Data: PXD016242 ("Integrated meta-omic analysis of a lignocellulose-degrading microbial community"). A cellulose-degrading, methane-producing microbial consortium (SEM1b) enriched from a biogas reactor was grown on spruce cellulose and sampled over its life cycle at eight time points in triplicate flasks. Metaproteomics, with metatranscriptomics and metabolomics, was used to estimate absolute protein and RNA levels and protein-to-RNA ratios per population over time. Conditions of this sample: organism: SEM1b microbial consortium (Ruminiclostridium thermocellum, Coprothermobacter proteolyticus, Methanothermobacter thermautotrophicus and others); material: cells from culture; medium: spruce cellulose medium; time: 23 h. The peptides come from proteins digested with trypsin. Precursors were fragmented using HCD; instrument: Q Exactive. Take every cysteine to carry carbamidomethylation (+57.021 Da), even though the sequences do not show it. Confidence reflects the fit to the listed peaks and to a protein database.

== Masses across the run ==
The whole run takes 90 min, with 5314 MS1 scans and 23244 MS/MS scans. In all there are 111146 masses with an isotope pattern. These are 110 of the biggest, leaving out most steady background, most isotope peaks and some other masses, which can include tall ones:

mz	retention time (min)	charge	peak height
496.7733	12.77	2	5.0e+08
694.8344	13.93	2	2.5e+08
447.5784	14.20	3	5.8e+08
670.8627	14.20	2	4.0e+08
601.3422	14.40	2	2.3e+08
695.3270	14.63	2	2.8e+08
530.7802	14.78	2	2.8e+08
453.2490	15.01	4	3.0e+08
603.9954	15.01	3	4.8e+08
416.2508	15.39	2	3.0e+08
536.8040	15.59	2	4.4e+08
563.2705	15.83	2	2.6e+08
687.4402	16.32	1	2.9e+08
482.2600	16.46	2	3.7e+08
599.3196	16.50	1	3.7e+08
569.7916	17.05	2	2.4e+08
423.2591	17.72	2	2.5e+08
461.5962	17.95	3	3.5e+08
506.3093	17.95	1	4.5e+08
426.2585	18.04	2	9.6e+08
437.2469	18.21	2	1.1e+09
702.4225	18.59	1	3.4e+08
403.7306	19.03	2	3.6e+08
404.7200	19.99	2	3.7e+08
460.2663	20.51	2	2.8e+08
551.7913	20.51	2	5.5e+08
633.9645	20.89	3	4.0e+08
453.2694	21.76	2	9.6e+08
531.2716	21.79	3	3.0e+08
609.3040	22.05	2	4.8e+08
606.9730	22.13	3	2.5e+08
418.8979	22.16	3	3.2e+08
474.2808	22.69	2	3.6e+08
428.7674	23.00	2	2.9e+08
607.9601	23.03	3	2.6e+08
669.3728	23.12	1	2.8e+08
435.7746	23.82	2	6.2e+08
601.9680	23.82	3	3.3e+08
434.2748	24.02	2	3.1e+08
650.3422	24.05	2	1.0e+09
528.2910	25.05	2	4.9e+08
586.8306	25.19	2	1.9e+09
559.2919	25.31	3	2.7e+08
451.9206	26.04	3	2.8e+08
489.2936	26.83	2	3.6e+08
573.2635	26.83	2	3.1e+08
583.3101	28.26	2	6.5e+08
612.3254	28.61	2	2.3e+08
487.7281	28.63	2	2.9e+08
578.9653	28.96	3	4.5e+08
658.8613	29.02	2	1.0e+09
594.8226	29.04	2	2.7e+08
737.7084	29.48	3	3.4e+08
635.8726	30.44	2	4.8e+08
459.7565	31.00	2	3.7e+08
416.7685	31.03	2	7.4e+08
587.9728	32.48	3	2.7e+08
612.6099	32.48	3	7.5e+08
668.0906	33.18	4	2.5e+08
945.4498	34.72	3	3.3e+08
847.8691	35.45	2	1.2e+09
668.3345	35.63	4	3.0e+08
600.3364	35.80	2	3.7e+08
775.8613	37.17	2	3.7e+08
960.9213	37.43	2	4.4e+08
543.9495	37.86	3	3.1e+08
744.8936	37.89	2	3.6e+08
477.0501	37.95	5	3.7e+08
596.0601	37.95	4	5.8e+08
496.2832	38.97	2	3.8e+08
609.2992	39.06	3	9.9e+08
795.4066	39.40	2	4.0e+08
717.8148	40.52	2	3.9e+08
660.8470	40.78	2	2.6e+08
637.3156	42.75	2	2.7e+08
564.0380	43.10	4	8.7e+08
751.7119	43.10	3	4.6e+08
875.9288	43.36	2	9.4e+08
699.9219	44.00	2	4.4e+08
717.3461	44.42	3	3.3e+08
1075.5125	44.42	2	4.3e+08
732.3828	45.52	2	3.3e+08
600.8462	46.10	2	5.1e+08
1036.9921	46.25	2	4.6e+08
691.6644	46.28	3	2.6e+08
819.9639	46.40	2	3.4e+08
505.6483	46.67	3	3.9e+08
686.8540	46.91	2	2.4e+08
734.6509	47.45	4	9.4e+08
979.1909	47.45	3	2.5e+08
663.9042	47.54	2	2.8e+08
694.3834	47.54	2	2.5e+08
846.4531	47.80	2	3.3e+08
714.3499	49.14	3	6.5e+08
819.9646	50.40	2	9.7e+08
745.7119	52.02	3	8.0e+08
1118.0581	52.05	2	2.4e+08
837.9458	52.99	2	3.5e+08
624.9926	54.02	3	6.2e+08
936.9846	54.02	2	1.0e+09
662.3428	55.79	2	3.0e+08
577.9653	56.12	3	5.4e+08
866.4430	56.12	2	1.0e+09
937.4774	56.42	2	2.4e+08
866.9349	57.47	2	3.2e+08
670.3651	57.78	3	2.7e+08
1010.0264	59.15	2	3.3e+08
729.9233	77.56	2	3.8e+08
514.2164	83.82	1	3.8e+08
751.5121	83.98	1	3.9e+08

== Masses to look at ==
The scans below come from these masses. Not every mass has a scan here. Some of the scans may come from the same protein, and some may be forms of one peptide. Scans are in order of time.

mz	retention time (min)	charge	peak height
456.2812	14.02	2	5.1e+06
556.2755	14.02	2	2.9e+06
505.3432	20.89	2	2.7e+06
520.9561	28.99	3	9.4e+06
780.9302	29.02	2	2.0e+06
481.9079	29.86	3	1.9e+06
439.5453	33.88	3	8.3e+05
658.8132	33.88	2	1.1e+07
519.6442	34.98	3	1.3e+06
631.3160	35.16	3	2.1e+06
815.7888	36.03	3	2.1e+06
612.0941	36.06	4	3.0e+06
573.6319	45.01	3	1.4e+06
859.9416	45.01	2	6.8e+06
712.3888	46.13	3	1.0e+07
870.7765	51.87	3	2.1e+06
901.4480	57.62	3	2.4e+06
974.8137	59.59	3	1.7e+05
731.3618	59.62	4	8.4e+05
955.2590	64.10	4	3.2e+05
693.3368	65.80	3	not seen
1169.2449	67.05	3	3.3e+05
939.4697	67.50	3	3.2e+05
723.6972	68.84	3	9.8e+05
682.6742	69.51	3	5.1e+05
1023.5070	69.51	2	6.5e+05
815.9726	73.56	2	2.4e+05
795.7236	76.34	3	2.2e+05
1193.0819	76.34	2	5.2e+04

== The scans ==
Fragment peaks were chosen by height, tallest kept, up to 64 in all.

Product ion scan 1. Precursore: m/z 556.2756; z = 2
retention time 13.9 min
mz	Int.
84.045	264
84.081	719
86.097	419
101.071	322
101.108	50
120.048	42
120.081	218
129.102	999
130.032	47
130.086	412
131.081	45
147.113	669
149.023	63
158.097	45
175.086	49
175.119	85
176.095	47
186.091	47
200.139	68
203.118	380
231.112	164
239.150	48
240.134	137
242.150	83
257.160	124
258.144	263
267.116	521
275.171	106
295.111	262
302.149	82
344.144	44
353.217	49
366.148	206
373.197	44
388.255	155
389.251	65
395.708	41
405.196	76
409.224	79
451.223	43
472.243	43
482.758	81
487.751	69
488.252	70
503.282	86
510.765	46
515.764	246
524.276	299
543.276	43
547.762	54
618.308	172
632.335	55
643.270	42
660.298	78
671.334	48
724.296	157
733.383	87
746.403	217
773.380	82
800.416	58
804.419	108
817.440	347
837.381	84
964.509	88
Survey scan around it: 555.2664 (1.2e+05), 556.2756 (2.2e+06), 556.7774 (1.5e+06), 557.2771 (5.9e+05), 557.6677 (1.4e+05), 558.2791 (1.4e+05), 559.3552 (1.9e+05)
Plausible peptides:
- M[Oxidation]FAKDDLQK - firm, 99%
Marked peaks: {"imm Q-NH3": 84.045, "imm K-NH3": 84.081, "imm L/I": 86.097, "imm Q": 101.071, "imm K": 101.108, "a1": 120.048, "imm F": 120.081, "y1-H2O": 129.102, "y1-NH3": 130.086, "y1": 147.113, "int AK": 200.139, "b2-CH4SO": 231.112, "int LQ": 242.150, "y2-H2O": 257.160, "y2-NH3": 258.144, "a2": 267.116, "y2": 275.171, "b2": 295.111, "b3-CH4SO": 302.149, "int DDL": 344.144, "b3": 366.148, "y3": 388.255, "y7 2+": 409.224, "int KDDL": 472.243, "y8 2+": 482.758, "y4": 503.282, "prec-CH4SO 2+": 524.276, "prec-NH3 2+": 547.762, "y5": 618.308, "b6-CH4SO": 660.298, "b6": 724.296, "y6": 746.403, "b7-CH4SO": 773.380, "y7-NH3": 800.416, "y7": 817.440, "b7": 837.381, "y8": 964.509}

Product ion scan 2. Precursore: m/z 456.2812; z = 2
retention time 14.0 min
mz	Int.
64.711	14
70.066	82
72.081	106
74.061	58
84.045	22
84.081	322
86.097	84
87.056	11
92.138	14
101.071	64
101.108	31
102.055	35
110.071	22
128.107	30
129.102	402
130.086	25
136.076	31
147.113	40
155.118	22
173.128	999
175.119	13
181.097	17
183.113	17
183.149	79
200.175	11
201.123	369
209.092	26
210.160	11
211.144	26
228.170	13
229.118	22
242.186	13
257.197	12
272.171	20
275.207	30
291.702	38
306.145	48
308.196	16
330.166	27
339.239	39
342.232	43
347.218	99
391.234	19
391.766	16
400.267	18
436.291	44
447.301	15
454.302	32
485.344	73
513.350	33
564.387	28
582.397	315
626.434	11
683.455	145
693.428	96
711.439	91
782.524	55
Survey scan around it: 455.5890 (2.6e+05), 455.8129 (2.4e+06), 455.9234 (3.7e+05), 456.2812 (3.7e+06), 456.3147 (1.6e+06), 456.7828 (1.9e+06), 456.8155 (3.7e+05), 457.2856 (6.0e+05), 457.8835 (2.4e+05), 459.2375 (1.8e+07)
Plausible peptides:
- TVEPPLKK - firm, 99%
Marked peaks: {"imm P": 70.066, "imm V": 72.081, "a1": 74.061, "imm E-H2O": 84.045, "imm K-NH3": 84.081, "imm L/I": 86.097, "imm K": 101.108, "imm E": 102.055, "y1-H2O": 129.102, "y1-NH3": 130.086, "y1": 147.113, "a2": 173.128, "b2-H2O": 183.113, "int PL-CO": 183.149, "b2": 201.123, "int PL": 211.144, "int VE": 229.118, "int LK": 242.186, "y2-H2O": 257.197, "y2": 275.207, "y5 2+": 291.702, "int PPL": 308.196, "b3": 330.166, "int PLK": 339.239, "y6-H2O 2+": 347.218, "int PPLK": 436.291, "y4": 485.344, "y5": 582.397, "y6-H2O": 693.428, "y6": 711.439}
Probable second peptide in the scan: KVGLIKPR, charge 2, m/z 455.81; its peaks: y1 175.119, b2 228.170, y2 272.171, y3 400.267, y4 513.350, y5 626.434, y6 683.455, y7 782.524

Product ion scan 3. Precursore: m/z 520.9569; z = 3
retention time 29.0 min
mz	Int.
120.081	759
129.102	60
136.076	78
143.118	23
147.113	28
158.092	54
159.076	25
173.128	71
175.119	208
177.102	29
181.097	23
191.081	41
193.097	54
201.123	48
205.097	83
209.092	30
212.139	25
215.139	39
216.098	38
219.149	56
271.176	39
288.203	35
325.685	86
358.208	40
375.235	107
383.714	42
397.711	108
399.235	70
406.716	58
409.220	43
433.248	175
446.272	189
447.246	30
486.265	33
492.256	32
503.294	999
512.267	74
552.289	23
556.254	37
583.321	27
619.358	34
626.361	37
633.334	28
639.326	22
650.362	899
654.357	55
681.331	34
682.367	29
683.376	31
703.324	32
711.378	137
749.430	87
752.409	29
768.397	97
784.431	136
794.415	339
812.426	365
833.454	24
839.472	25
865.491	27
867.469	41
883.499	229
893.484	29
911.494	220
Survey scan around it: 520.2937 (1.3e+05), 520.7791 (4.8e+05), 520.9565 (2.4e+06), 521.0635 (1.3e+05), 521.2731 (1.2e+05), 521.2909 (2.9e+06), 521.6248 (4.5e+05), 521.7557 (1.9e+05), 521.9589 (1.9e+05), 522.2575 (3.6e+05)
Plausible peptides:
- LERPSAGTVFGASLR - firm, 99%
Marked peaks: {"imm F": 120.081, "y1-NH3": 158.092, "int SA": 159.076, "int TV-CO": 173.128, "y1": 175.119, "int FG-CO": 177.102, "int TV": 201.123, "int FG": 205.097, "a2": 215.139, "int SAG": 216.098, "y2-NH3": 271.176, "y2": 288.203, "y6 2+": 325.685, "y3-NH3": 358.208, "y3": 375.235, "b8-H2O 2+": 397.711, "b3": 399.235, "b8 2+": 406.716, "y4": 446.272, "b9-H2O 2+": 447.246, "y5-NH3": 486.265, "y5": 503.294, "b5": 583.321, "a6": 626.361, "y6-NH3": 633.334, "y6": 650.362, "b6": 654.357, "b7": 711.378, "y7": 749.430, "a8": 784.431, "b8-H2O": 794.415, "b8": 812.426, "y8-NH3": 833.454, "a9": 883.499, "b9-H2O": 893.484, "b9": 911.494}

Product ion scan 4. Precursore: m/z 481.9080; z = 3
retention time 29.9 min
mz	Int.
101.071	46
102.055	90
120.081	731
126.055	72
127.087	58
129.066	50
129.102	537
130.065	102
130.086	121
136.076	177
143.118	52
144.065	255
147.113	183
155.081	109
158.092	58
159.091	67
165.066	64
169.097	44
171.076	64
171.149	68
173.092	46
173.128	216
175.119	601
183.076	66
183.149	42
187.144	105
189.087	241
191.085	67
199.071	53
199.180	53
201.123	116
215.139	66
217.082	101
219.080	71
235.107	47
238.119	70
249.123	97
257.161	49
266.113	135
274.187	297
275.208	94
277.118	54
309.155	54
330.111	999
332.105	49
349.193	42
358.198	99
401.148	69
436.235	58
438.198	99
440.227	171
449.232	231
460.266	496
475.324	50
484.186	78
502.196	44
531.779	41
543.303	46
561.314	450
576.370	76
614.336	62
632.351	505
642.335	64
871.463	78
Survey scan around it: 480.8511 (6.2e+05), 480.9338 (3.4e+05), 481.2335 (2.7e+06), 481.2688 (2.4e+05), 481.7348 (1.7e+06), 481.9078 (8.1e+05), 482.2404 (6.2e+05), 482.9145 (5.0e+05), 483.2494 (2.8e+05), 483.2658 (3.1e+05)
Plausible peptides:
- DTFEDM[Oxidation]LTSIKK - good, 90%
Marked peaks: {"imm E": 102.055, "imm F": 120.081, "y1-H2O": 129.102, "y1-NH3": 130.086, "y1": 147.113, "a2": 189.087, "b2-H2O": 199.071, "b2": 217.082, "y2": 275.208, "y4": 475.324, "y9-H2O 2+": 531.779, "y5": 576.370}

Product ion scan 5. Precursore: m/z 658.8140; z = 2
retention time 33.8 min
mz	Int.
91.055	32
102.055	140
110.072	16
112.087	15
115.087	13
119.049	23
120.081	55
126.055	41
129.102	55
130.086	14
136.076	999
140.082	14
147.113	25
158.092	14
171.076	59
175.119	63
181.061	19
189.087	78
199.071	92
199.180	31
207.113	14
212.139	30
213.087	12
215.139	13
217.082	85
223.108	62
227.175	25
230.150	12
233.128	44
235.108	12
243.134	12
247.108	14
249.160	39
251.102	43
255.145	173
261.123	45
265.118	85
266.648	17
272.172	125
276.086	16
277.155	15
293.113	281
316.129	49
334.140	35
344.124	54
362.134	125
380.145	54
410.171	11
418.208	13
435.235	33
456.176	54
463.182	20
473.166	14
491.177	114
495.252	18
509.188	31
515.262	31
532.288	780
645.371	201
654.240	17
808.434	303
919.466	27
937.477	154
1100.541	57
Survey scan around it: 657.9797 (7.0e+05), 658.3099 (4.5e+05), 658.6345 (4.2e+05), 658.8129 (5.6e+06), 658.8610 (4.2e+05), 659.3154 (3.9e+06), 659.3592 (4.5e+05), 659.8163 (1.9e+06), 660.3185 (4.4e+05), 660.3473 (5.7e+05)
Plausible peptides:
- ESYEYIPYPR - firm, 99%
Marked peaks: {"a1": 102.055, "imm R-NH3": 112.087, "imm Y": 136.076, "y1-NH3": 158.092, "y1": 175.119, "a2": 189.087, "b2-H2O": 199.071, "b2": 217.082, "int SY-CO": 223.108, "int PY-CO": 233.128, "int YI-CO": 249.160, "int SY": 251.102, "y2-NH3": 255.145, "int PY": 261.123, "int YE-CO": 265.118, "y2": 272.172, "int YI": 277.155, "int YE": 293.113, "b3-H2O": 362.134, "b3": 380.145, "y3-NH3": 418.208, "y3": 435.235, "int YEY": 456.176, "b4-H2O": 491.177, "b4": 509.188, "y4-NH3": 515.262, "y4": 532.288, "y5": 645.371, "b5-H2O": 654.240, "y6": 808.434, "y7-H2O": 919.466, "y7": 937.477, "y8": 1100.541}

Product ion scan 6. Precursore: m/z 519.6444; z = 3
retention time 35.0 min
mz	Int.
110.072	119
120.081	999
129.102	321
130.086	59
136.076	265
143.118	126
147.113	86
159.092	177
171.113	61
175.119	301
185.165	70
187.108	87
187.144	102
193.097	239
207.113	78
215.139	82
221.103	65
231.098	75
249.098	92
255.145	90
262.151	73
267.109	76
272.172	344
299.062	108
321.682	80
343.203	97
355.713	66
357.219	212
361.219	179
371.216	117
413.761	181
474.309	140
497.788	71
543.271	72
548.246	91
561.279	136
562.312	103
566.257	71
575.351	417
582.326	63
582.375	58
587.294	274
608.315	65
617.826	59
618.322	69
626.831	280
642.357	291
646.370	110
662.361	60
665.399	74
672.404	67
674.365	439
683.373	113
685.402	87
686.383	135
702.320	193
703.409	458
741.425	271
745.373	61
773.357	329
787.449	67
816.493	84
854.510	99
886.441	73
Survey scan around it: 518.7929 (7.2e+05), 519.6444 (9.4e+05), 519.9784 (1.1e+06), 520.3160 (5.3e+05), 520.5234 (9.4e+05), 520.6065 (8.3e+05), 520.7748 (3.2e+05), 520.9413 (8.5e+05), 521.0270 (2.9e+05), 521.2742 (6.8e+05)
Plausible peptides:
- RKLEDVIQTIVSR - firm, 99%
Marked peaks: {"y1": 175.119, "y2": 262.151, "b5 2+": 321.682, "y3": 361.219, "b6 2+": 371.216, "y5": 575.351, "b5": 642.357, "y6-H2O": 685.402, "y6-NH3": 686.383, "y6": 703.409, "b6": 741.425, "y7": 816.493, "b7": 854.510}

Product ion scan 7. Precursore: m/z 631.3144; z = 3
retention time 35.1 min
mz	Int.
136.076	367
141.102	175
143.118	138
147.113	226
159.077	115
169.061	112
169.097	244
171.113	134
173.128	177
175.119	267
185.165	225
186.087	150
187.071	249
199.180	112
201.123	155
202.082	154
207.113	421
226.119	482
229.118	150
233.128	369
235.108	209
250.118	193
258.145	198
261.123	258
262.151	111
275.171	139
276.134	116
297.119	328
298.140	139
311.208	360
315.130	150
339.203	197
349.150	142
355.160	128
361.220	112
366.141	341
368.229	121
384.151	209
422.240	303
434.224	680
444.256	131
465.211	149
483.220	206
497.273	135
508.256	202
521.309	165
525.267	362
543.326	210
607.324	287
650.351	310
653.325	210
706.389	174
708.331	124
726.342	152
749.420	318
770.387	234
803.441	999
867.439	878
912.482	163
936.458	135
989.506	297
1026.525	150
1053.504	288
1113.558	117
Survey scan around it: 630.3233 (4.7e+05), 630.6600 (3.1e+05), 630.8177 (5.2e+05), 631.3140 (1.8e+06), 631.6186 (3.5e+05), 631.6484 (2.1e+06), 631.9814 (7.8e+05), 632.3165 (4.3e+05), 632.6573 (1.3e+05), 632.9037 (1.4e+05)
Plausible peptides:
- EGQSVPAGIGEPYVM[Oxidation]VSR - firm, 99%
Marked peaks: {"imm Y": 136.076, "a2": 159.077, "b2-H2O": 169.061, "y1": 175.119, "b2": 187.071, "int PAG": 226.119, "y2": 262.151, "b3-H2O": 297.119, "b3": 315.130, "int PAGI": 339.203, "y3": 361.220, "b4-H2O": 384.151, "y7 2+": 434.224, "y4-CH4SO": 444.256, "b5-H2O": 483.220, "y4": 508.256, "int PAGIGE": 525.267, "y5-CH4SO": 543.326, "y5": 607.324, "y6-CH4SO": 706.389, "b8-H2O": 708.331, "b8": 726.342, "y6": 770.387, "y7-CH4SO": 803.441, "y7": 867.439, "y9-CH4SO": 989.506, "y9": 1053.504}

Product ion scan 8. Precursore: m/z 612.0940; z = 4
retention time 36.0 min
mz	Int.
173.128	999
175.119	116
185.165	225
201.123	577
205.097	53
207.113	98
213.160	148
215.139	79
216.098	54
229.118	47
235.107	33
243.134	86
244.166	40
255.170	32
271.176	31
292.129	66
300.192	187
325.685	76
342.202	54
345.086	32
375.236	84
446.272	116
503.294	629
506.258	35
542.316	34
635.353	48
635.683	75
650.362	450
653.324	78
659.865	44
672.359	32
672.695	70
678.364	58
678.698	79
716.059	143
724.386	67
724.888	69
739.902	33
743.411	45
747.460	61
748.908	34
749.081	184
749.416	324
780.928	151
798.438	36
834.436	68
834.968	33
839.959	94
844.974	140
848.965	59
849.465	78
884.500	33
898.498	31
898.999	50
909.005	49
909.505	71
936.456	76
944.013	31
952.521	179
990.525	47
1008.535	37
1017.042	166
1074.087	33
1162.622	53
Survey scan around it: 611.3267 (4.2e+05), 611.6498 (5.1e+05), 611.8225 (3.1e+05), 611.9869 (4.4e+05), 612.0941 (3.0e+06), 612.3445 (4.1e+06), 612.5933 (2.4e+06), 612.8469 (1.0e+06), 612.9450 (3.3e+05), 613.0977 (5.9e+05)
Relative to scan 3, the neutral mass is about 884.50 Da heavier. Recurring here: scan 3's y1, y3, y4, y5, y6 and y6 2+. Moved by the same mass, divided by the ion's charge: that scan's b8 2+ to 848.965 (b16 2+ here).
Plausible peptides:
- SLVLESQKLERPSAGTVFGASLR - firm, 99%
Marked peaks: {"a2": 173.128, "y1": 175.119, "int LV-CO": 185.165, "b2": 201.123, "int FG": 205.097, "int LV": 213.160, "int LE-CO": 215.139, "int SQ": 216.098, "int LE": 243.134, "y2-NH3": 271.176, "b3": 300.192, "y6 2+": 325.685, "int VLE": 342.202, "y3": 375.236, "y4": 446.272, "y5": 503.294, "b5": 542.316, "y18 3+": 635.353, "y18 3+ 13C": 635.683, "y6": 650.362, "y13 2+": 659.865, "y19 3+": 678.364, "y19 3+ 13C": 678.698, "y20 3+": 716.059, "y14 2+": 724.386, "y14 2+ 13C": 724.888, "y21 3+": 749.081, "y21 3+ 13C": 749.416, "y15 2+": 780.928, "b15 2+": 798.438, "b16-H2O 2+": 839.959, "y16 2+": 844.974, "b16 2+": 848.965, "b16 2+ 13C": 849.465, "b17 2+": 898.498, "b17 2+ 13C": 898.999, "y17 2+": 909.005, "y17 2+ 13C": 909.505, "y18-NH3 2+": 944.013, "y18 2+": 952.521, "y19-NH3 2+": 1008.535, "y19 2+": 1017.042, "y12": 1162.622}

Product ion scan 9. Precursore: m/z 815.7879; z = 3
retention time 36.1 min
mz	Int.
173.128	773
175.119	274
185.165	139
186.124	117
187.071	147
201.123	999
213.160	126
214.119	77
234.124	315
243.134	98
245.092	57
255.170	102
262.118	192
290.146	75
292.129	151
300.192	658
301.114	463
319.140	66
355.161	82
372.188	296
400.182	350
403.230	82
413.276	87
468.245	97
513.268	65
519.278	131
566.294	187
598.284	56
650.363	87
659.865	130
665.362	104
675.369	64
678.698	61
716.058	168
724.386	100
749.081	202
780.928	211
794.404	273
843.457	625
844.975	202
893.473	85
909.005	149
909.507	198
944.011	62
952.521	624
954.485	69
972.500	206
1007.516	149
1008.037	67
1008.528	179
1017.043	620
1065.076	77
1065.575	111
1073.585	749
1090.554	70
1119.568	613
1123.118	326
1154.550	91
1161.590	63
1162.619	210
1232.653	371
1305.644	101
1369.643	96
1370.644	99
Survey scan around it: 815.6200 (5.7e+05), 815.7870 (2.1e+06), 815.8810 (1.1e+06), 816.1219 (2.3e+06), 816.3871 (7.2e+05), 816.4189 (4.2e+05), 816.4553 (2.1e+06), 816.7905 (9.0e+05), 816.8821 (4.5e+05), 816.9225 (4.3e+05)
The same neutral mass as scan 8, in a different charge state and at about the same time. Shared peaks include that scan's y14 2+, y15 2+, y16 2+, y17 2+, y18 2+, y19 2+, y20 3+ and y21 3+.
Plausible peptides:
- SLVLESQKLERPSAGTVFGASLR - firm, 99%
Marked peaks: {"a2": 173.128, "y1": 175.119, "int LV-CO": 185.165, "b2": 201.123, "int LV": 213.160, "int LE": 243.134, "b3": 300.192, "b4": 413.276, "y6": 650.363, "y13 2+": 659.865, "y20 3+": 716.058, "y14 2+": 724.386, "y21 3+": 749.081, "y15 2+": 780.928, "y16 2+": 844.975, "y17 2+": 909.005, "y17 2+ 13C": 909.507, "y18-NH3 2+": 944.011, "y18 2+": 952.521, "y19-H2O 2+": 1008.037, "y19-NH3 2+": 1008.528, "y19 2+": 1017.043, "y20-NH3 2+": 1065.076, "y11": 1065.575, "y20 2+": 1073.585, "y21 2+": 1123.118, "y12": 1162.619}
Probable second peptide in the scan: GENVIFEPAGVSGEVK, charge 2, m/z 816.42; its peaks: b2 187.071, b3 301.114, b4 400.182, b5 513.268, y5 519.278, y7 675.369, y9 843.457, y10 972.500, y11 1119.568, y12 1232.653

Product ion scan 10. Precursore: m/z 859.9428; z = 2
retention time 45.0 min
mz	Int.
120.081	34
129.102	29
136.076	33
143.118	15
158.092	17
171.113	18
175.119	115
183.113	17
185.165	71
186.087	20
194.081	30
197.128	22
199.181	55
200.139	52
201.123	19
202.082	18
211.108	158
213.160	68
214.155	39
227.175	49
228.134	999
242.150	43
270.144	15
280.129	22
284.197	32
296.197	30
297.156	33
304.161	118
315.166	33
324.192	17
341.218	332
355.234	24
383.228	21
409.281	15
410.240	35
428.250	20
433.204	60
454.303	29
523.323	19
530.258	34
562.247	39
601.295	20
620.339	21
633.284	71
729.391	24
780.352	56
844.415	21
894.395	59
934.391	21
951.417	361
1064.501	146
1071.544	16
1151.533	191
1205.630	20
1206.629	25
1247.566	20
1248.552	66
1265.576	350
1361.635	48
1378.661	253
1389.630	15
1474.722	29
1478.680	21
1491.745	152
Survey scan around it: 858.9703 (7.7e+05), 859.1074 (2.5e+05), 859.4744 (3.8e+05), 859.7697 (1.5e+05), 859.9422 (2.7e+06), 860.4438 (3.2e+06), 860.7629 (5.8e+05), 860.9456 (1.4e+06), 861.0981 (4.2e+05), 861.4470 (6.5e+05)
Plausible peptides:
- VQILNSLGNFAEEER - firm, 99%
Marked peaks: {"imm F": 120.081, "int LG-CO": 143.118, "y1-NH3": 158.092, "int LG": 171.113, "y1": 175.119, "int SL-H2O": 183.113, "int IL-CO": 199.181, "a2": 200.139, "int SL": 201.123, "int NS": 202.082, "b2-NH3": 211.108, "int QI-CO": 214.155, "int IL": 227.175, "b2": 228.134, "int QI": 242.150, "int LNS-H2O": 297.156, "y2": 304.161, "int LNS": 315.166, "b3-NH3": 324.192, "b3": 341.218, "int QIL": 355.234, "int ILNS": 428.250, "y3": 433.204, "b4": 454.303, "y4": 562.247, "y5": 633.284, "y6": 780.352, "y7": 894.395, "y8-NH3": 934.391, "y8": 951.417, "y9": 1064.501, "y10": 1151.533, "y11-H2O": 1247.566, "y11-NH3": 1248.552, "y11": 1265.576, "y12-NH3": 1361.635, "y12": 1378.661, "y13-NH3": 1474.722, "y13": 1491.745}

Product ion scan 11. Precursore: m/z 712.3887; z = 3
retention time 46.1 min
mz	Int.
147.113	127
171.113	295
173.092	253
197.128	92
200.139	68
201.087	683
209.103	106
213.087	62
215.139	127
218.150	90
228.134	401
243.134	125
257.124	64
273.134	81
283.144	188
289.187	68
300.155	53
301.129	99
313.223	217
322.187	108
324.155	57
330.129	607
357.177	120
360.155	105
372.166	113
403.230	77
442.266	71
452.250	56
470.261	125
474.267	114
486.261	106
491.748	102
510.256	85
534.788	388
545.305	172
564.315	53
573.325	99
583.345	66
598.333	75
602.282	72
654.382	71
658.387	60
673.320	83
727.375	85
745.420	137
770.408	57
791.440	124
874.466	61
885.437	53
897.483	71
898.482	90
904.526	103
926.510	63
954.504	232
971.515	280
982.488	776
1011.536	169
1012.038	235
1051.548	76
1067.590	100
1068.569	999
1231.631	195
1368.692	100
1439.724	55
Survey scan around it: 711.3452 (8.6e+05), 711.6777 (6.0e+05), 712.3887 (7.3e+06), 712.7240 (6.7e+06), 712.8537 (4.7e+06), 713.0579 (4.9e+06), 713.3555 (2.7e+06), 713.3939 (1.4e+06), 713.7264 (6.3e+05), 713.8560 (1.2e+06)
Plausible peptides:
- IGGLELLAHYPPESLAANAAK - firm, 99%
Marked peaks: {"y1": 147.113, "b2": 171.113, "a3": 200.139, "int AH": 209.103, "int LE-CO": 215.139, "y2": 218.150, "b3": 228.134, "int LE": 243.134, "int AAN": 257.124, "int HY-CO": 273.134, "y3": 289.187, "int GLE": 300.155, "int HY": 301.129, "int LAH": 322.187, "int PPE": 324.155, "int GGLE": 357.177, "int AHY": 372.166, "y4": 403.230, "a5": 442.266, "b5-H2O": 452.250, "b5": 470.261, "y5": 474.267, "y10 2+": 486.261, "y11 2+": 534.788, "y6": 545.305, "b6": 583.345, "y7": 658.387, "y8": 745.420, "y9": 874.466, "b9": 904.526, "y10": 971.515, "y20 2+": 1011.536, "y20 2+ 13C": 1012.038, "y11-NH3": 1051.548, "b10": 1067.590, "y11": 1068.569, "y12": 1231.631, "y13": 1368.692, "y14": 1439.724}

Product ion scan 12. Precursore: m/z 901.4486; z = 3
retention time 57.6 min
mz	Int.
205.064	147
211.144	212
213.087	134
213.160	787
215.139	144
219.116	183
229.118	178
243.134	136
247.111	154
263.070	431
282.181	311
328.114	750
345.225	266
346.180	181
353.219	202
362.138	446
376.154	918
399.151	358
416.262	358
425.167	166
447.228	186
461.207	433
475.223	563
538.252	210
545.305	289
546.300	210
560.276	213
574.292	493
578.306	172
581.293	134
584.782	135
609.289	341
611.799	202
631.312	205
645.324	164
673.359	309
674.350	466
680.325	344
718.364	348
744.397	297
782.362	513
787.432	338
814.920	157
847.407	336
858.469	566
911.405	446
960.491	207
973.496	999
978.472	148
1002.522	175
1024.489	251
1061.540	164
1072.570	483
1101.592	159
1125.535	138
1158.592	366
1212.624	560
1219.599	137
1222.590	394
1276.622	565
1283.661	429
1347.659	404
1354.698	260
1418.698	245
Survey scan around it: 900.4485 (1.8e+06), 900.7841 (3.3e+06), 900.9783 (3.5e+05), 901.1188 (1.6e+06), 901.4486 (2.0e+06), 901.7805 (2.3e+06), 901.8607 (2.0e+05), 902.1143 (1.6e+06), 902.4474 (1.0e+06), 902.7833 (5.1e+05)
Plausible peptides:
- VIVNGATYFSVVDNPTLEGM[Oxidation]FNAAR selected as M+1 - tentative, 45%
- VIVN[Deamidated]GATYFSVVDNPTLEGM[Oxidation]FNAAR - tentative, 40%
- VIVNGATYFSVVDN[Deamidated]PTLEGM[Oxidation]FNAAR - speculative, 5%
Marked peaks for the leading candidate: {"b2": 213.160, "y5": 578.306, "y11 2+": 611.799, "y7-CH4SO": 718.364, "y7": 782.362, "y8-CH4SO": 847.407, "y8": 911.405, "y9-CH4SO": 960.491, "y9": 1024.489, "y10-CH4SO": 1061.540, "y10": 1125.535, "y11-CH4SO": 1158.592, "y11": 1222.590}

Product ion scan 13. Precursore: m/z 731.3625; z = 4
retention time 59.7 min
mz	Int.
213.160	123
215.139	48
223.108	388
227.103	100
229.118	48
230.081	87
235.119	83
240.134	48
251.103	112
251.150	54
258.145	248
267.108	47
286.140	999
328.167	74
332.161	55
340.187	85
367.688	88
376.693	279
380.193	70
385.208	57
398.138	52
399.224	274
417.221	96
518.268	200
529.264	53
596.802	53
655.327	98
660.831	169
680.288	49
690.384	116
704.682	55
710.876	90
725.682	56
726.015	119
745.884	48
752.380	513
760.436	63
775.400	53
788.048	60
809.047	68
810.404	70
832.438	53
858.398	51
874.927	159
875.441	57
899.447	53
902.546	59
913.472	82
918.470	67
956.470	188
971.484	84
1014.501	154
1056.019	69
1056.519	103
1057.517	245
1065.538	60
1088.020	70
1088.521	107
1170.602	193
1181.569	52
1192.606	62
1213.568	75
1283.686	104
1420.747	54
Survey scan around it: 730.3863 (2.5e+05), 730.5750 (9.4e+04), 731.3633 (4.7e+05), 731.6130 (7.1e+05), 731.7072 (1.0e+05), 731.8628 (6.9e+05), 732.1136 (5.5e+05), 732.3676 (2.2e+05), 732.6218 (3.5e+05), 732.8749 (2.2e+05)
Plausible peptides:
- DGILVSYM[Oxidation]SDYLEHLLTGFPHTANGR - firm, 99%
Marked peaks: {"int LV": 213.160, "int LT": 215.139, "int SY-CO": 223.108, "int PH": 235.119, "int SY": 251.103, "int HL": 251.150, "a3": 258.145, "int EH": 267.108, "b3": 286.140, "y6 2+": 328.167, "y7-H2O 2+": 367.688, "y7 2+": 376.693, "int LEH": 380.193, "int SYM[Oxidation]": 398.138, "b4": 399.224, "y4": 417.221, "y5": 518.268, "y10 2+": 529.264, "y6": 655.327, "y13 2+": 710.876, "y19 3+": 725.682, "y19 3+ 13C": 726.015, "y7": 752.380, "y14 2+": 775.400, "y21 3+": 809.047, "y8": 899.447, "y16 2+": 913.472, "y9": 956.470, "y18 2+": 1014.501, "y19-CH4SO 2+": 1056.019, "y19-CH4SO 2+ 13C": 1056.519, "y10": 1057.517, "y19 2+": 1088.020, "y19 2+ 13C": 1088.521, "y11": 1170.602, "y12": 1283.686, "y13": 1420.747}

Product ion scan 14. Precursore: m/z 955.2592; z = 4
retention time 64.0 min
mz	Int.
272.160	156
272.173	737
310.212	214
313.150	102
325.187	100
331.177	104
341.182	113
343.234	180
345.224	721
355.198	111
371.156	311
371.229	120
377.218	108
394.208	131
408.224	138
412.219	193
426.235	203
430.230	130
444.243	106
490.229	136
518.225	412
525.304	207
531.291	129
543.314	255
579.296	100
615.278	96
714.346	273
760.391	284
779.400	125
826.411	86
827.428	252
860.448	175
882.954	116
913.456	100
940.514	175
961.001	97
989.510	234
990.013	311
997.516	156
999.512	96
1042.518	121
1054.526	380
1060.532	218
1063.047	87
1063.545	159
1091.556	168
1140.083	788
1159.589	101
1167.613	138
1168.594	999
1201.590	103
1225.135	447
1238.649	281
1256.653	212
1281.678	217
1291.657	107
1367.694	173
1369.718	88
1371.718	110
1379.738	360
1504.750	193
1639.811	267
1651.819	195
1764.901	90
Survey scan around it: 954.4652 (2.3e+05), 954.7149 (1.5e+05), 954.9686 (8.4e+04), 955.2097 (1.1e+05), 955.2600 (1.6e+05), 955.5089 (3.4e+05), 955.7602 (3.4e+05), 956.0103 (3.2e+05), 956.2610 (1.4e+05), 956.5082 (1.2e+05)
Plausible peptides:
- LSAVTAPSGEFPVILGPGFGGVIFHEAIGHSLEADGIR - firm, 99%
Marked peaks: {"b3": 272.160, "int PVI": 310.212, "int APSG": 313.150, "int LGPG": 325.187, "a4": 343.234, "y3": 345.224, "int PSGE": 371.156, "b4": 371.229, "int PSGEF": 518.225, "b6-H2O": 525.304, "y5": 531.291, "b6": 543.314, "int PSGEFP": 615.278, "y22 3+": 760.391, "y23 3+": 779.400, "y15 2+": 826.411, "y8": 860.448, "y16 2+": 882.954, "b10": 913.456, "y18 2+": 961.001, "y19 2+": 989.510, "y19 2+ 13C": 990.013, "y9": 997.516, "b11-H2O": 1042.518, "y10": 1054.526, "b11": 1060.532, "y20 2+": 1063.047, "y20 2+ 13C": 1063.545, "y21 2+": 1091.556, "y22 2+": 1140.083, "y23-H2O 2+": 1159.589, "y11": 1167.613, "y23 2+": 1168.594, "y24 2+": 1225.135, "y12": 1238.649, "b13": 1256.653, "y25 2+": 1281.678, "y13": 1367.694, "y27 2+": 1379.738, "y14": 1504.750, "y15": 1651.819, "y16": 1764.901}

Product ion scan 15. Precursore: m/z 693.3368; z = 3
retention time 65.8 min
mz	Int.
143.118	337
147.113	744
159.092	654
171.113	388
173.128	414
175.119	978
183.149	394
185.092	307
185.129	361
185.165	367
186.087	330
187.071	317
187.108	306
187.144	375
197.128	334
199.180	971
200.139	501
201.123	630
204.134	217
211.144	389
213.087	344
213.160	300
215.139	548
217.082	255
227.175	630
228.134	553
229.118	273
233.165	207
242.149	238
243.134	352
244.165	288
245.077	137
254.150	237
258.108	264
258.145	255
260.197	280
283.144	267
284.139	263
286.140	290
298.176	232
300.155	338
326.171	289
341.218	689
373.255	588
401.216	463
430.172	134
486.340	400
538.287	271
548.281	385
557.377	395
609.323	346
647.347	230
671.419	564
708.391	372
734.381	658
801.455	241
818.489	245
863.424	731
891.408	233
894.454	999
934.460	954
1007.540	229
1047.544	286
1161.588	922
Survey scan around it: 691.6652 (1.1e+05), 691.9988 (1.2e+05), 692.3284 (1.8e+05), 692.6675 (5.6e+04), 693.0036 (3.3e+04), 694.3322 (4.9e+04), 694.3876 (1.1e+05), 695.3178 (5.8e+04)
Plausible peptides:
- NPW[Dioxidation]TPWQELGEVADYLK - fair, 80%
- NPWTPW[Dioxidation]QELGEVADYLK - speculative, 5%
- something else - speculative, 15%
Marked peaks for the leading candidate: {"y1": 147.113, "imm W": 159.092, "y2": 260.197, "b3": 430.172, "y4": 538.287, "y5": 609.323, "y6": 708.391, "y8": 894.454, "y9": 1007.540}

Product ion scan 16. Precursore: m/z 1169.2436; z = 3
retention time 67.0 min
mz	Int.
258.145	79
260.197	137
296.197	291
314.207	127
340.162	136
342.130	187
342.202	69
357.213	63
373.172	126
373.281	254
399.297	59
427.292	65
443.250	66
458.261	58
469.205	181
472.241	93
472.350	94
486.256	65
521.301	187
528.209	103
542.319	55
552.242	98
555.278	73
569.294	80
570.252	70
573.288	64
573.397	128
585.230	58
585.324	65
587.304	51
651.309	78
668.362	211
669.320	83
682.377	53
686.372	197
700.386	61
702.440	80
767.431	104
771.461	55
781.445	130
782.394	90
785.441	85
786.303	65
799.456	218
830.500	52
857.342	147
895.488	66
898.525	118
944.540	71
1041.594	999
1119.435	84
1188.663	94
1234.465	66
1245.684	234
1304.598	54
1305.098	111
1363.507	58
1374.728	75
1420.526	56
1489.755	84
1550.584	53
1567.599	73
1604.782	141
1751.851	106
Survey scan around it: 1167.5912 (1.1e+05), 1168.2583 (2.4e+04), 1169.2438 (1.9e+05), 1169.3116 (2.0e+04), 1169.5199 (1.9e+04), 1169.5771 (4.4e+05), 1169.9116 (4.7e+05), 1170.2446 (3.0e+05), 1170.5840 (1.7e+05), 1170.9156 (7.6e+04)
Plausible peptides:
- VTLIDSGIVPDEWGSNAFDDEGFPNQETVLIK - firm, 99%
Marked peaks: {"int SGI": 258.145, "y2": 260.197, "b3-H2O": 296.197, "b3": 314.207, "int PNQ": 340.162, "int PDE": 342.130, "int LID": 342.202, "int SGIV": 357.213, "int IDSG": 373.172, "y3": 373.281, "a4": 399.297, "b4": 427.292, "int TLID": 443.250, "int PNQE": 469.205, "y4": 472.350, "y9 2+": 521.301, "int PDEW": 528.209, "b5": 542.319, "int PNQET": 570.252, "y5": 573.397, "int PDEWG": 585.230, "b7-H2O": 668.362, "int PNQETV": 669.320, "b7": 686.372, "y6": 702.440, "a8": 771.461, "b8-H2O": 781.445, "b8": 799.456, "y7": 830.500, "b9": 898.525, "y8": 944.540, "y9": 1041.594, "y10": 1188.663, "y11": 1245.684, "y23 2+": 1304.598, "y23 2+ 13C": 1305.098, "y12": 1374.728, "y13": 1489.755, "y14": 1604.782, "y15": 1751.851}

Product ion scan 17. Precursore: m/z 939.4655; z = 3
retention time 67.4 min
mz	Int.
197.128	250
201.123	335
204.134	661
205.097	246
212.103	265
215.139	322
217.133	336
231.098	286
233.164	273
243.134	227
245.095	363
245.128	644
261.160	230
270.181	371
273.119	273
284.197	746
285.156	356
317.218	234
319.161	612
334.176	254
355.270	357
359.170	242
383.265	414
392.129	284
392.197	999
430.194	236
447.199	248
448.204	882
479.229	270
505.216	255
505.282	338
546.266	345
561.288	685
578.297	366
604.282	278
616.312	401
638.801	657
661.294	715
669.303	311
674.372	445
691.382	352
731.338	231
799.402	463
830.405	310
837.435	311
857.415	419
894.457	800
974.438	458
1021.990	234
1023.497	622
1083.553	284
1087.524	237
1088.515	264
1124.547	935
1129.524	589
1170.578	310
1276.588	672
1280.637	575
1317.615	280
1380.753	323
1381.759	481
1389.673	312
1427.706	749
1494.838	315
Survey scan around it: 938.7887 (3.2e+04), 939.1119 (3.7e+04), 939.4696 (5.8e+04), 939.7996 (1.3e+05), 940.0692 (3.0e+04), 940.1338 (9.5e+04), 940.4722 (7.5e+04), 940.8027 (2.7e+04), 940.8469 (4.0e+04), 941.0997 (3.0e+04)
Plausible peptides:
- FGGGQVDPVTGNFIFGVTEGYLIEDGK - firm, 99%
Marked peaks: {"int PV": 197.128, "int VT": 201.123, "y2": 204.134, "b2": 205.097, "int IE-CO": 215.139, "int TE": 231.098, "int FI-CO": 233.164, "int IE": 243.134, "int FI": 261.160, "int TGN": 273.119, "int GQV": 285.156, "y3": 319.161, "int GYL": 334.176, "y4-H2O": 430.194, "b5": 447.199, "y4": 448.204, "b6": 546.266, "y5": 561.288, "int PVTGNF": 616.312, "b7": 661.294, "y6": 674.372, "y7": 837.435, "b9": 857.415, "y8": 894.457, "y9": 1023.497, "y10": 1124.547, "b12": 1129.524, "b13": 1276.588, "y12": 1280.637, "b14": 1389.673, "y13": 1427.706}

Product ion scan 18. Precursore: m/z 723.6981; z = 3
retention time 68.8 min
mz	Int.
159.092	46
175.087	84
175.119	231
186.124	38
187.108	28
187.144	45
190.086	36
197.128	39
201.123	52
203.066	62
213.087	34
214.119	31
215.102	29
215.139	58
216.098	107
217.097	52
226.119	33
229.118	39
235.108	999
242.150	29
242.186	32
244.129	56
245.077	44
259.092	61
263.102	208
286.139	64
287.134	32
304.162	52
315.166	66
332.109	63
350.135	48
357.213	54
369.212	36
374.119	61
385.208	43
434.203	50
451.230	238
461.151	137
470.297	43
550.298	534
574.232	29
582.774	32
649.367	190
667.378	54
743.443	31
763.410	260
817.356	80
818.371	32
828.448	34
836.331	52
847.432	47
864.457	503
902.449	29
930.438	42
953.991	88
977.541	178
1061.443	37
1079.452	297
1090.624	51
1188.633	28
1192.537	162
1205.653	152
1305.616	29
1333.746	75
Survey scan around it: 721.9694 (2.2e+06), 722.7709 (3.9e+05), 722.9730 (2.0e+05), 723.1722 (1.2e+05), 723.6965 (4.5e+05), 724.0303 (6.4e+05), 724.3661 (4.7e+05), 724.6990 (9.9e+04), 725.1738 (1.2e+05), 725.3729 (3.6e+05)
Plausible peptides:
- DFSDEEIKDIITNVVFER - firm, 99%
Marked peaks: {"y1": 175.119, "int NV-CO": 186.124, "int IT-CO": 187.144, "int IT-H2O": 197.128, "int DI-CO": 201.123, "int SD": 203.066, "int NV": 214.119, "int IT": 215.139, "int TN": 216.098, "y3 2+": 226.119, "int DI": 229.118, "a2": 235.108, "int IK": 242.186, "int KD": 244.129, "int DE": 245.077, "int EE": 259.092, "b2": 263.102, "y2-NH3": 287.134, "y2": 304.162, "int TNV": 315.166, "int SDE": 332.109, "b3": 350.135, "int IKD": 357.213, "int DEE": 374.119, "y3-NH3": 434.203, "y3": 451.230, "int SDEE": 461.151, "int IKDI": 470.297, "y4": 550.298, "y5": 649.367, "y11 2+": 667.378, "y6": 763.410, "b7": 836.331, "y7-NH3": 847.432, "y7": 864.457, "y16 2+": 953.991, "y8": 977.541, "b9-H2O": 1061.443, "b9": 1079.452, "y9": 1090.624, "y10-NH3": 1188.633, "b10": 1192.537, "y10": 1205.653, "b11": 1305.616, "y11": 1333.746}

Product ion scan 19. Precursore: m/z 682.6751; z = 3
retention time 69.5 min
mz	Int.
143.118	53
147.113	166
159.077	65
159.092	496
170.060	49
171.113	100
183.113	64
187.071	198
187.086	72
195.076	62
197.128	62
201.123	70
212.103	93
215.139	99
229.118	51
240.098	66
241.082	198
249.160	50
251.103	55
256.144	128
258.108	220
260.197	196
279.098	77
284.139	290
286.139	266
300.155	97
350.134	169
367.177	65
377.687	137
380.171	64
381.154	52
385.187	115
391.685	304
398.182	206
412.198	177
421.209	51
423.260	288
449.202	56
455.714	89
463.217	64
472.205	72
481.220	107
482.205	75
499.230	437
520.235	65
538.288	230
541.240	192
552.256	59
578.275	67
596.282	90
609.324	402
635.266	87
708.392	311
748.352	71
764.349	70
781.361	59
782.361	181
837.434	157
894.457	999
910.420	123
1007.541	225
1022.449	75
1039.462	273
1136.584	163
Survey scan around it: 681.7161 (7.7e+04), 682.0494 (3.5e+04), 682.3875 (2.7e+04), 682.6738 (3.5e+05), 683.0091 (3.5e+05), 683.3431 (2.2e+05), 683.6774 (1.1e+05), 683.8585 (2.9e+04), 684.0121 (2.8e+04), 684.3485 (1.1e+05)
Plausible peptides:
- NPWTPWQELGEVADYLK - good, 95%
Marked peaks: {"int LG-CO": 143.118, "y1": 147.113, "int GE-CO": 159.077, "imm W": 159.092, "int LG": 171.113, "int GE": 187.071, "b2-NH3": 195.076, "int EV-CO": 201.123, "b2": 212.103, "int EV": 229.118, "int QE-H2O": 240.098, "int DY-CO": 251.103, "int PW-CO": 256.144, "int QE": 258.108, "y2": 260.197, "int DY": 279.098, "int PW": 284.139, "int GEV": 286.139, "int ELG": 300.155, "int ADY": 350.134, "int PWT-H2O": 367.177, "b3-H2O": 380.171, "b3-NH3": 381.154, "int PWT": 385.187, "b3": 398.182, "int PWQ": 412.198, "y3": 423.260, "int VADY": 449.202, "int ADYL": 463.217, "b4-H2O": 481.220, "b4-NH3": 482.205, "b4": 499.230, "y4": 538.288, "int PWQE": 541.240, "b5-H2O": 578.275, "b5": 596.282, "y5": 609.324, "y6": 708.392, "b6-H2O": 764.349, "b6": 782.361, "y7": 837.434, "y8": 894.457, "b7": 910.420, "y9": 1007.541, "b8": 1039.462, "y10": 1136.584}

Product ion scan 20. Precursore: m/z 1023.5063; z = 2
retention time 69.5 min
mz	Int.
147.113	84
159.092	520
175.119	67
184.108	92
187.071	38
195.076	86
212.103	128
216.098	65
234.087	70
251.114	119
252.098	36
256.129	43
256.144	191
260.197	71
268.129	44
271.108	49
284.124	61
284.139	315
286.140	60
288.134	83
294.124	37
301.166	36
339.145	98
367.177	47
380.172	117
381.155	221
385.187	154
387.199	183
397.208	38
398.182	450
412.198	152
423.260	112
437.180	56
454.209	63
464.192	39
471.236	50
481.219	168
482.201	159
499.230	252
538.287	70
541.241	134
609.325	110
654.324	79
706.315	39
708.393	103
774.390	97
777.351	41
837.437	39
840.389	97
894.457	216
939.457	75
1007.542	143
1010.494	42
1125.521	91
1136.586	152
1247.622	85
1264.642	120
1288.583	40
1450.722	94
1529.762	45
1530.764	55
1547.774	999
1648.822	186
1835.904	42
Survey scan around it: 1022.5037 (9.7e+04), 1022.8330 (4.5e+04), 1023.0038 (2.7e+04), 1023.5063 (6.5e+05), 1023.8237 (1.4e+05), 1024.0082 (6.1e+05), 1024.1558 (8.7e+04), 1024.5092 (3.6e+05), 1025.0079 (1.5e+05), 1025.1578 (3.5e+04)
The same neutral mass as scan 19, at another charge and at about the same time. Recurring here: scan 19's y3, y4, y5, y6, y7, y8, y9 and y10.
Plausible peptides:
- NPWTPWQELGEVADYLK - firm, 99%
Marked peaks: {"y1": 147.113, "imm W": 159.092, "a2": 184.108, "int GE": 187.071, "b2-NH3": 195.076, "b2": 212.103, "int PW-CO": 256.144, "y2": 260.197, "int GEV-H2O": 268.129, "int PW": 284.139, "int GEV": 286.140, "int WT": 288.134, "int PWT-H2O": 367.177, "b3-H2O": 380.172, "b3-NH3": 381.155, "int PWT": 385.187, "b3": 398.182, "int PWQ": 412.198, "y3": 423.260, "a4": 471.236, "b4-H2O": 481.219, "b4-NH3": 482.201, "b4": 499.230, "y4": 538.287, "int PWQE": 541.241, "y5": 609.325, "int PWQEL": 654.324, "y6": 708.393, "y13 2+": 774.390, "y7": 837.437, "y8": 894.457, "y9": 1007.542, "y10": 1136.586, "y11-NH3": 1247.622, "y11": 1264.642, "y12": 1450.722, "y13-H2O": 1529.762, "y13-H2O 13C": 1530.764, "y13": 1547.774, "y14": 1648.822}

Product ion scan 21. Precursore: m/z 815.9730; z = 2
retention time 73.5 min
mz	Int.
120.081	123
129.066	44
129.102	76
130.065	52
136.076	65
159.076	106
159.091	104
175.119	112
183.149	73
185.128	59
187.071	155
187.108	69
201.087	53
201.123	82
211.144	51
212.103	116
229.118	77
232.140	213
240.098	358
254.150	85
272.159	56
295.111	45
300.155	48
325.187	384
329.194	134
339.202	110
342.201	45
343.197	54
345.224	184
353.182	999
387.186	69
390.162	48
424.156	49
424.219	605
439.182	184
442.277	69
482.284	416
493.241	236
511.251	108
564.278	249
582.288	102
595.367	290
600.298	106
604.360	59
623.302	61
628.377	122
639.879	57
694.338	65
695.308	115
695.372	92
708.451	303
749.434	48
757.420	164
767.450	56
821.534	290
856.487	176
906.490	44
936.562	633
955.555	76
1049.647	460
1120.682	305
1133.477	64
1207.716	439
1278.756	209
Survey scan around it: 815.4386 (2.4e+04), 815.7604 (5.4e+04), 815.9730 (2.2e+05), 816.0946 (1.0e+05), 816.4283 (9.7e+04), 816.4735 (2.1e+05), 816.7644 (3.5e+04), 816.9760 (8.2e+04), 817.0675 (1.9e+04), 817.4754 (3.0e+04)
Plausible peptides:
- [Gln->pyro-Glu]-QQIASAIDIIIHLGR - firm, 99%
Marked peaks: {"int AS": 159.076, "y1": 175.119, "int IA": 185.128, "int ID-CO": 201.123, "a2": 212.103, "int ID": 229.118, "y2": 232.140, "b2": 240.098, "int IAS-H2O": 254.150, "int IAS": 272.159, "int AID": 300.155, "a3": 325.187, "int IDI": 342.201, "y3": 345.224, "b3": 353.182, "int SAID": 387.186, "b4": 424.219, "y4": 482.284, "b5-H2O": 493.241, "b5": 511.251, "b6-H2O": 564.278, "b6": 582.288, "y5": 595.367, "y11 2+": 604.360, "y12 2+": 639.879, "b7": 695.372, "y6": 708.451, "y7": 821.534, "y8": 936.562, "y9": 1049.647, "y10": 1120.682, "y11": 1207.716, "y12": 1278.756}
Probable second peptide in the scan: SVVGLQTFIDDDAEVVESVIGPR, charge 3, m/z 815.76; its peaks: b2 187.108, y3 329.194, b4 343.197, y4 442.277, y6 628.377, y7 757.420, y8 856.487, y9 955.555

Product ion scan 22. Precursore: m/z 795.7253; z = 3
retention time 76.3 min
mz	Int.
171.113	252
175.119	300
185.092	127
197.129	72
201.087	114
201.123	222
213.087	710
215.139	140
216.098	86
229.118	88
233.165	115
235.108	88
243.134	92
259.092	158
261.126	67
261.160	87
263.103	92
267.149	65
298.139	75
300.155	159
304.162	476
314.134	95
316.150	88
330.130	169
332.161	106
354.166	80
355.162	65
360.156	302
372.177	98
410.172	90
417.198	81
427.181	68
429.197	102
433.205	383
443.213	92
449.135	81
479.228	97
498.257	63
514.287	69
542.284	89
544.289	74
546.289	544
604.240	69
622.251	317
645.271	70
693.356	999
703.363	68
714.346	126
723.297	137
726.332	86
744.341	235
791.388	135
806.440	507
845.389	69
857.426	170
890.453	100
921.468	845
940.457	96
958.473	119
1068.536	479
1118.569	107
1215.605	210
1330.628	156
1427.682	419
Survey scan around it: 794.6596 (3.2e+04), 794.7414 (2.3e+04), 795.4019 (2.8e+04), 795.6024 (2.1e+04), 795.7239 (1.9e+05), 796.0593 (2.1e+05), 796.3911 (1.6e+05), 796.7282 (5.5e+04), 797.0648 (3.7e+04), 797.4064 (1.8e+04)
Plausible peptides:
- VAQ[Deamidated]ELSDITPDFFDIFIEER - firm, 99%
Marked peaks: {"b2": 171.113, "y1": 175.119, "int PD-CO": 185.092, "int IT-H2O": 197.129, "int AQ[Deamidated]": 201.087, "int LS": 201.123, "int PD": 213.087, "int IT": 215.139, "int DI": 229.118, "int IF-CO": 233.165, "int DF-CO": 235.108, "int EL": 243.134, "int Q[Deamidated]E": 259.092, "int IF": 261.160, "int DF": 263.103, "int LSD-H2O": 298.139, "b3": 300.155, "y2": 304.162, "int TPD": 314.134, "int LSD": 316.150, "int AQ[Deamidated]E": 330.130, "int Q[Deamidated]EL-H2O": 354.166, "int PDF": 360.156, "int Q[Deamidated]EL": 372.177, "int DFF": 410.172, "int SDIT": 417.198, "b4": 429.197, "y3": 433.205, "int AQ[Deamidated]EL": 443.213, "a5": 514.287, "b5": 542.284, "y4": 546.289, "int PDFFD": 622.251, "y5": 693.356, "y11 2+": 714.346, "b7-H2O": 726.332, "b7": 744.341, "y6": 806.440, "b8": 857.426, "y7": 921.468, "b9-H2O": 940.457, "b9": 958.473, "y8": 1068.536, "y9": 1215.605, "y10": 1330.628, "y11": 1427.682}

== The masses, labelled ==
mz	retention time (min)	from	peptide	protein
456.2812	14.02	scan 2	TVEPPLKK	tldD
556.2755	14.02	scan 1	M[Oxidation]FAKDDLQK	tldD
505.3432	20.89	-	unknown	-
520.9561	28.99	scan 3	LERPSAGTVFGASLR	tldD
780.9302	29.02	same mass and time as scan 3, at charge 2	LERPSAGTVFGASLR	tldD
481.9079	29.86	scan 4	DTFEDM[Oxidation]LTSIKK	tldD
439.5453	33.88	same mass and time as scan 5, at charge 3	ESYEYIPYPR	tldD
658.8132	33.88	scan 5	ESYEYIPYPR	tldD
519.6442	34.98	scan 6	RKLEDVIQTIVSR	Type II secretion system protein E (A3DF42)
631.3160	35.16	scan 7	EGQSVPAGIGEPYVM[Oxidation]VSR	tldD
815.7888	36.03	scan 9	SLVLESQKLERPSAGTVFGASLR	tldD
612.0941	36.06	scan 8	SLVLESQKLERPSAGTVFGASLR	tldD
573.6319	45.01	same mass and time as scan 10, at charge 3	VQILNSLGNFAEEER	tldD
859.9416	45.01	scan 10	VQILNSLGNFAEEER	tldD
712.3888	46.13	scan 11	IGGLELLAHYPPESLAANAAK	tldD
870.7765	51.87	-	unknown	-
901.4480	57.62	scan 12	VIVNGATYFSVVDNPTLEGM[Oxidation]FNAAR selected as M+1 (uncertain)	tldD
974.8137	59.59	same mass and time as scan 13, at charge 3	DGILVSYM[Oxidation]SDYLEHLLTGFPHTANGR	tldD
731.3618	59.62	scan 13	DGILVSYM[Oxidation]SDYLEHLLTGFPHTANGR	tldD
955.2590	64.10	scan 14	LSAVTAPSGEFPVILGPGFGGVIFHEAIGHSLEADGIR	tldD
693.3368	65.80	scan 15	NPW[Dioxidation]TPWQELGEVADYLK (site uncertain)	tldD
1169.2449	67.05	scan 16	VTLIDSGIVPDEWGSNAFDDEGFPNQETVLIK	tldD
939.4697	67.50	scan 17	FGGGQVDPVTGNFIFGVTEGYLIEDGK	tldD
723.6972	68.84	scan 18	DFSDEEIKDIITNVVFER	Type II secretion system protein E (A3DF42)
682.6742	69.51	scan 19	NPWTPWQELGEVADYLK	tldD
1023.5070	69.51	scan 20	NPWTPWQELGEVADYLK	tldD
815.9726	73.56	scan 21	[Gln->pyro-Glu]-QQIASAIDIIIHLGR	Type II secretion system protein E (A3DF42)
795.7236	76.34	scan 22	VAQ[Deamidated]ELSDITPDFFDIFIEER	tldD
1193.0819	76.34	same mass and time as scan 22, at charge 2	VAQ[Deamidated]ELSDITPDFFDIFIEER	tldD

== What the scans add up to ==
- Scans 1, 2, 3, 4, 5, 7, 8, 9, 10, 11, 12, 13, 14, 15, 16, 17, 19, 20 and 22: 16 peptides of TldD protein (tldD, B5Y9Y2, Coprothermobacter proteolyticus). These scans cover residues 1-29, 33-80, 101-125, 152-166, 193-213, 219-256, 275-332, 334-343, 354-365, 372-398 and 438-455 of its 461 residues.
- Scans 6, 18 and 21: 3 peptides of Type II secretion system protein E (Cthe_1339, A3DF42, Acetivibrio thermocellus). These scans cover residues 26-43, 110-122 and 331-345 of its 412 residues.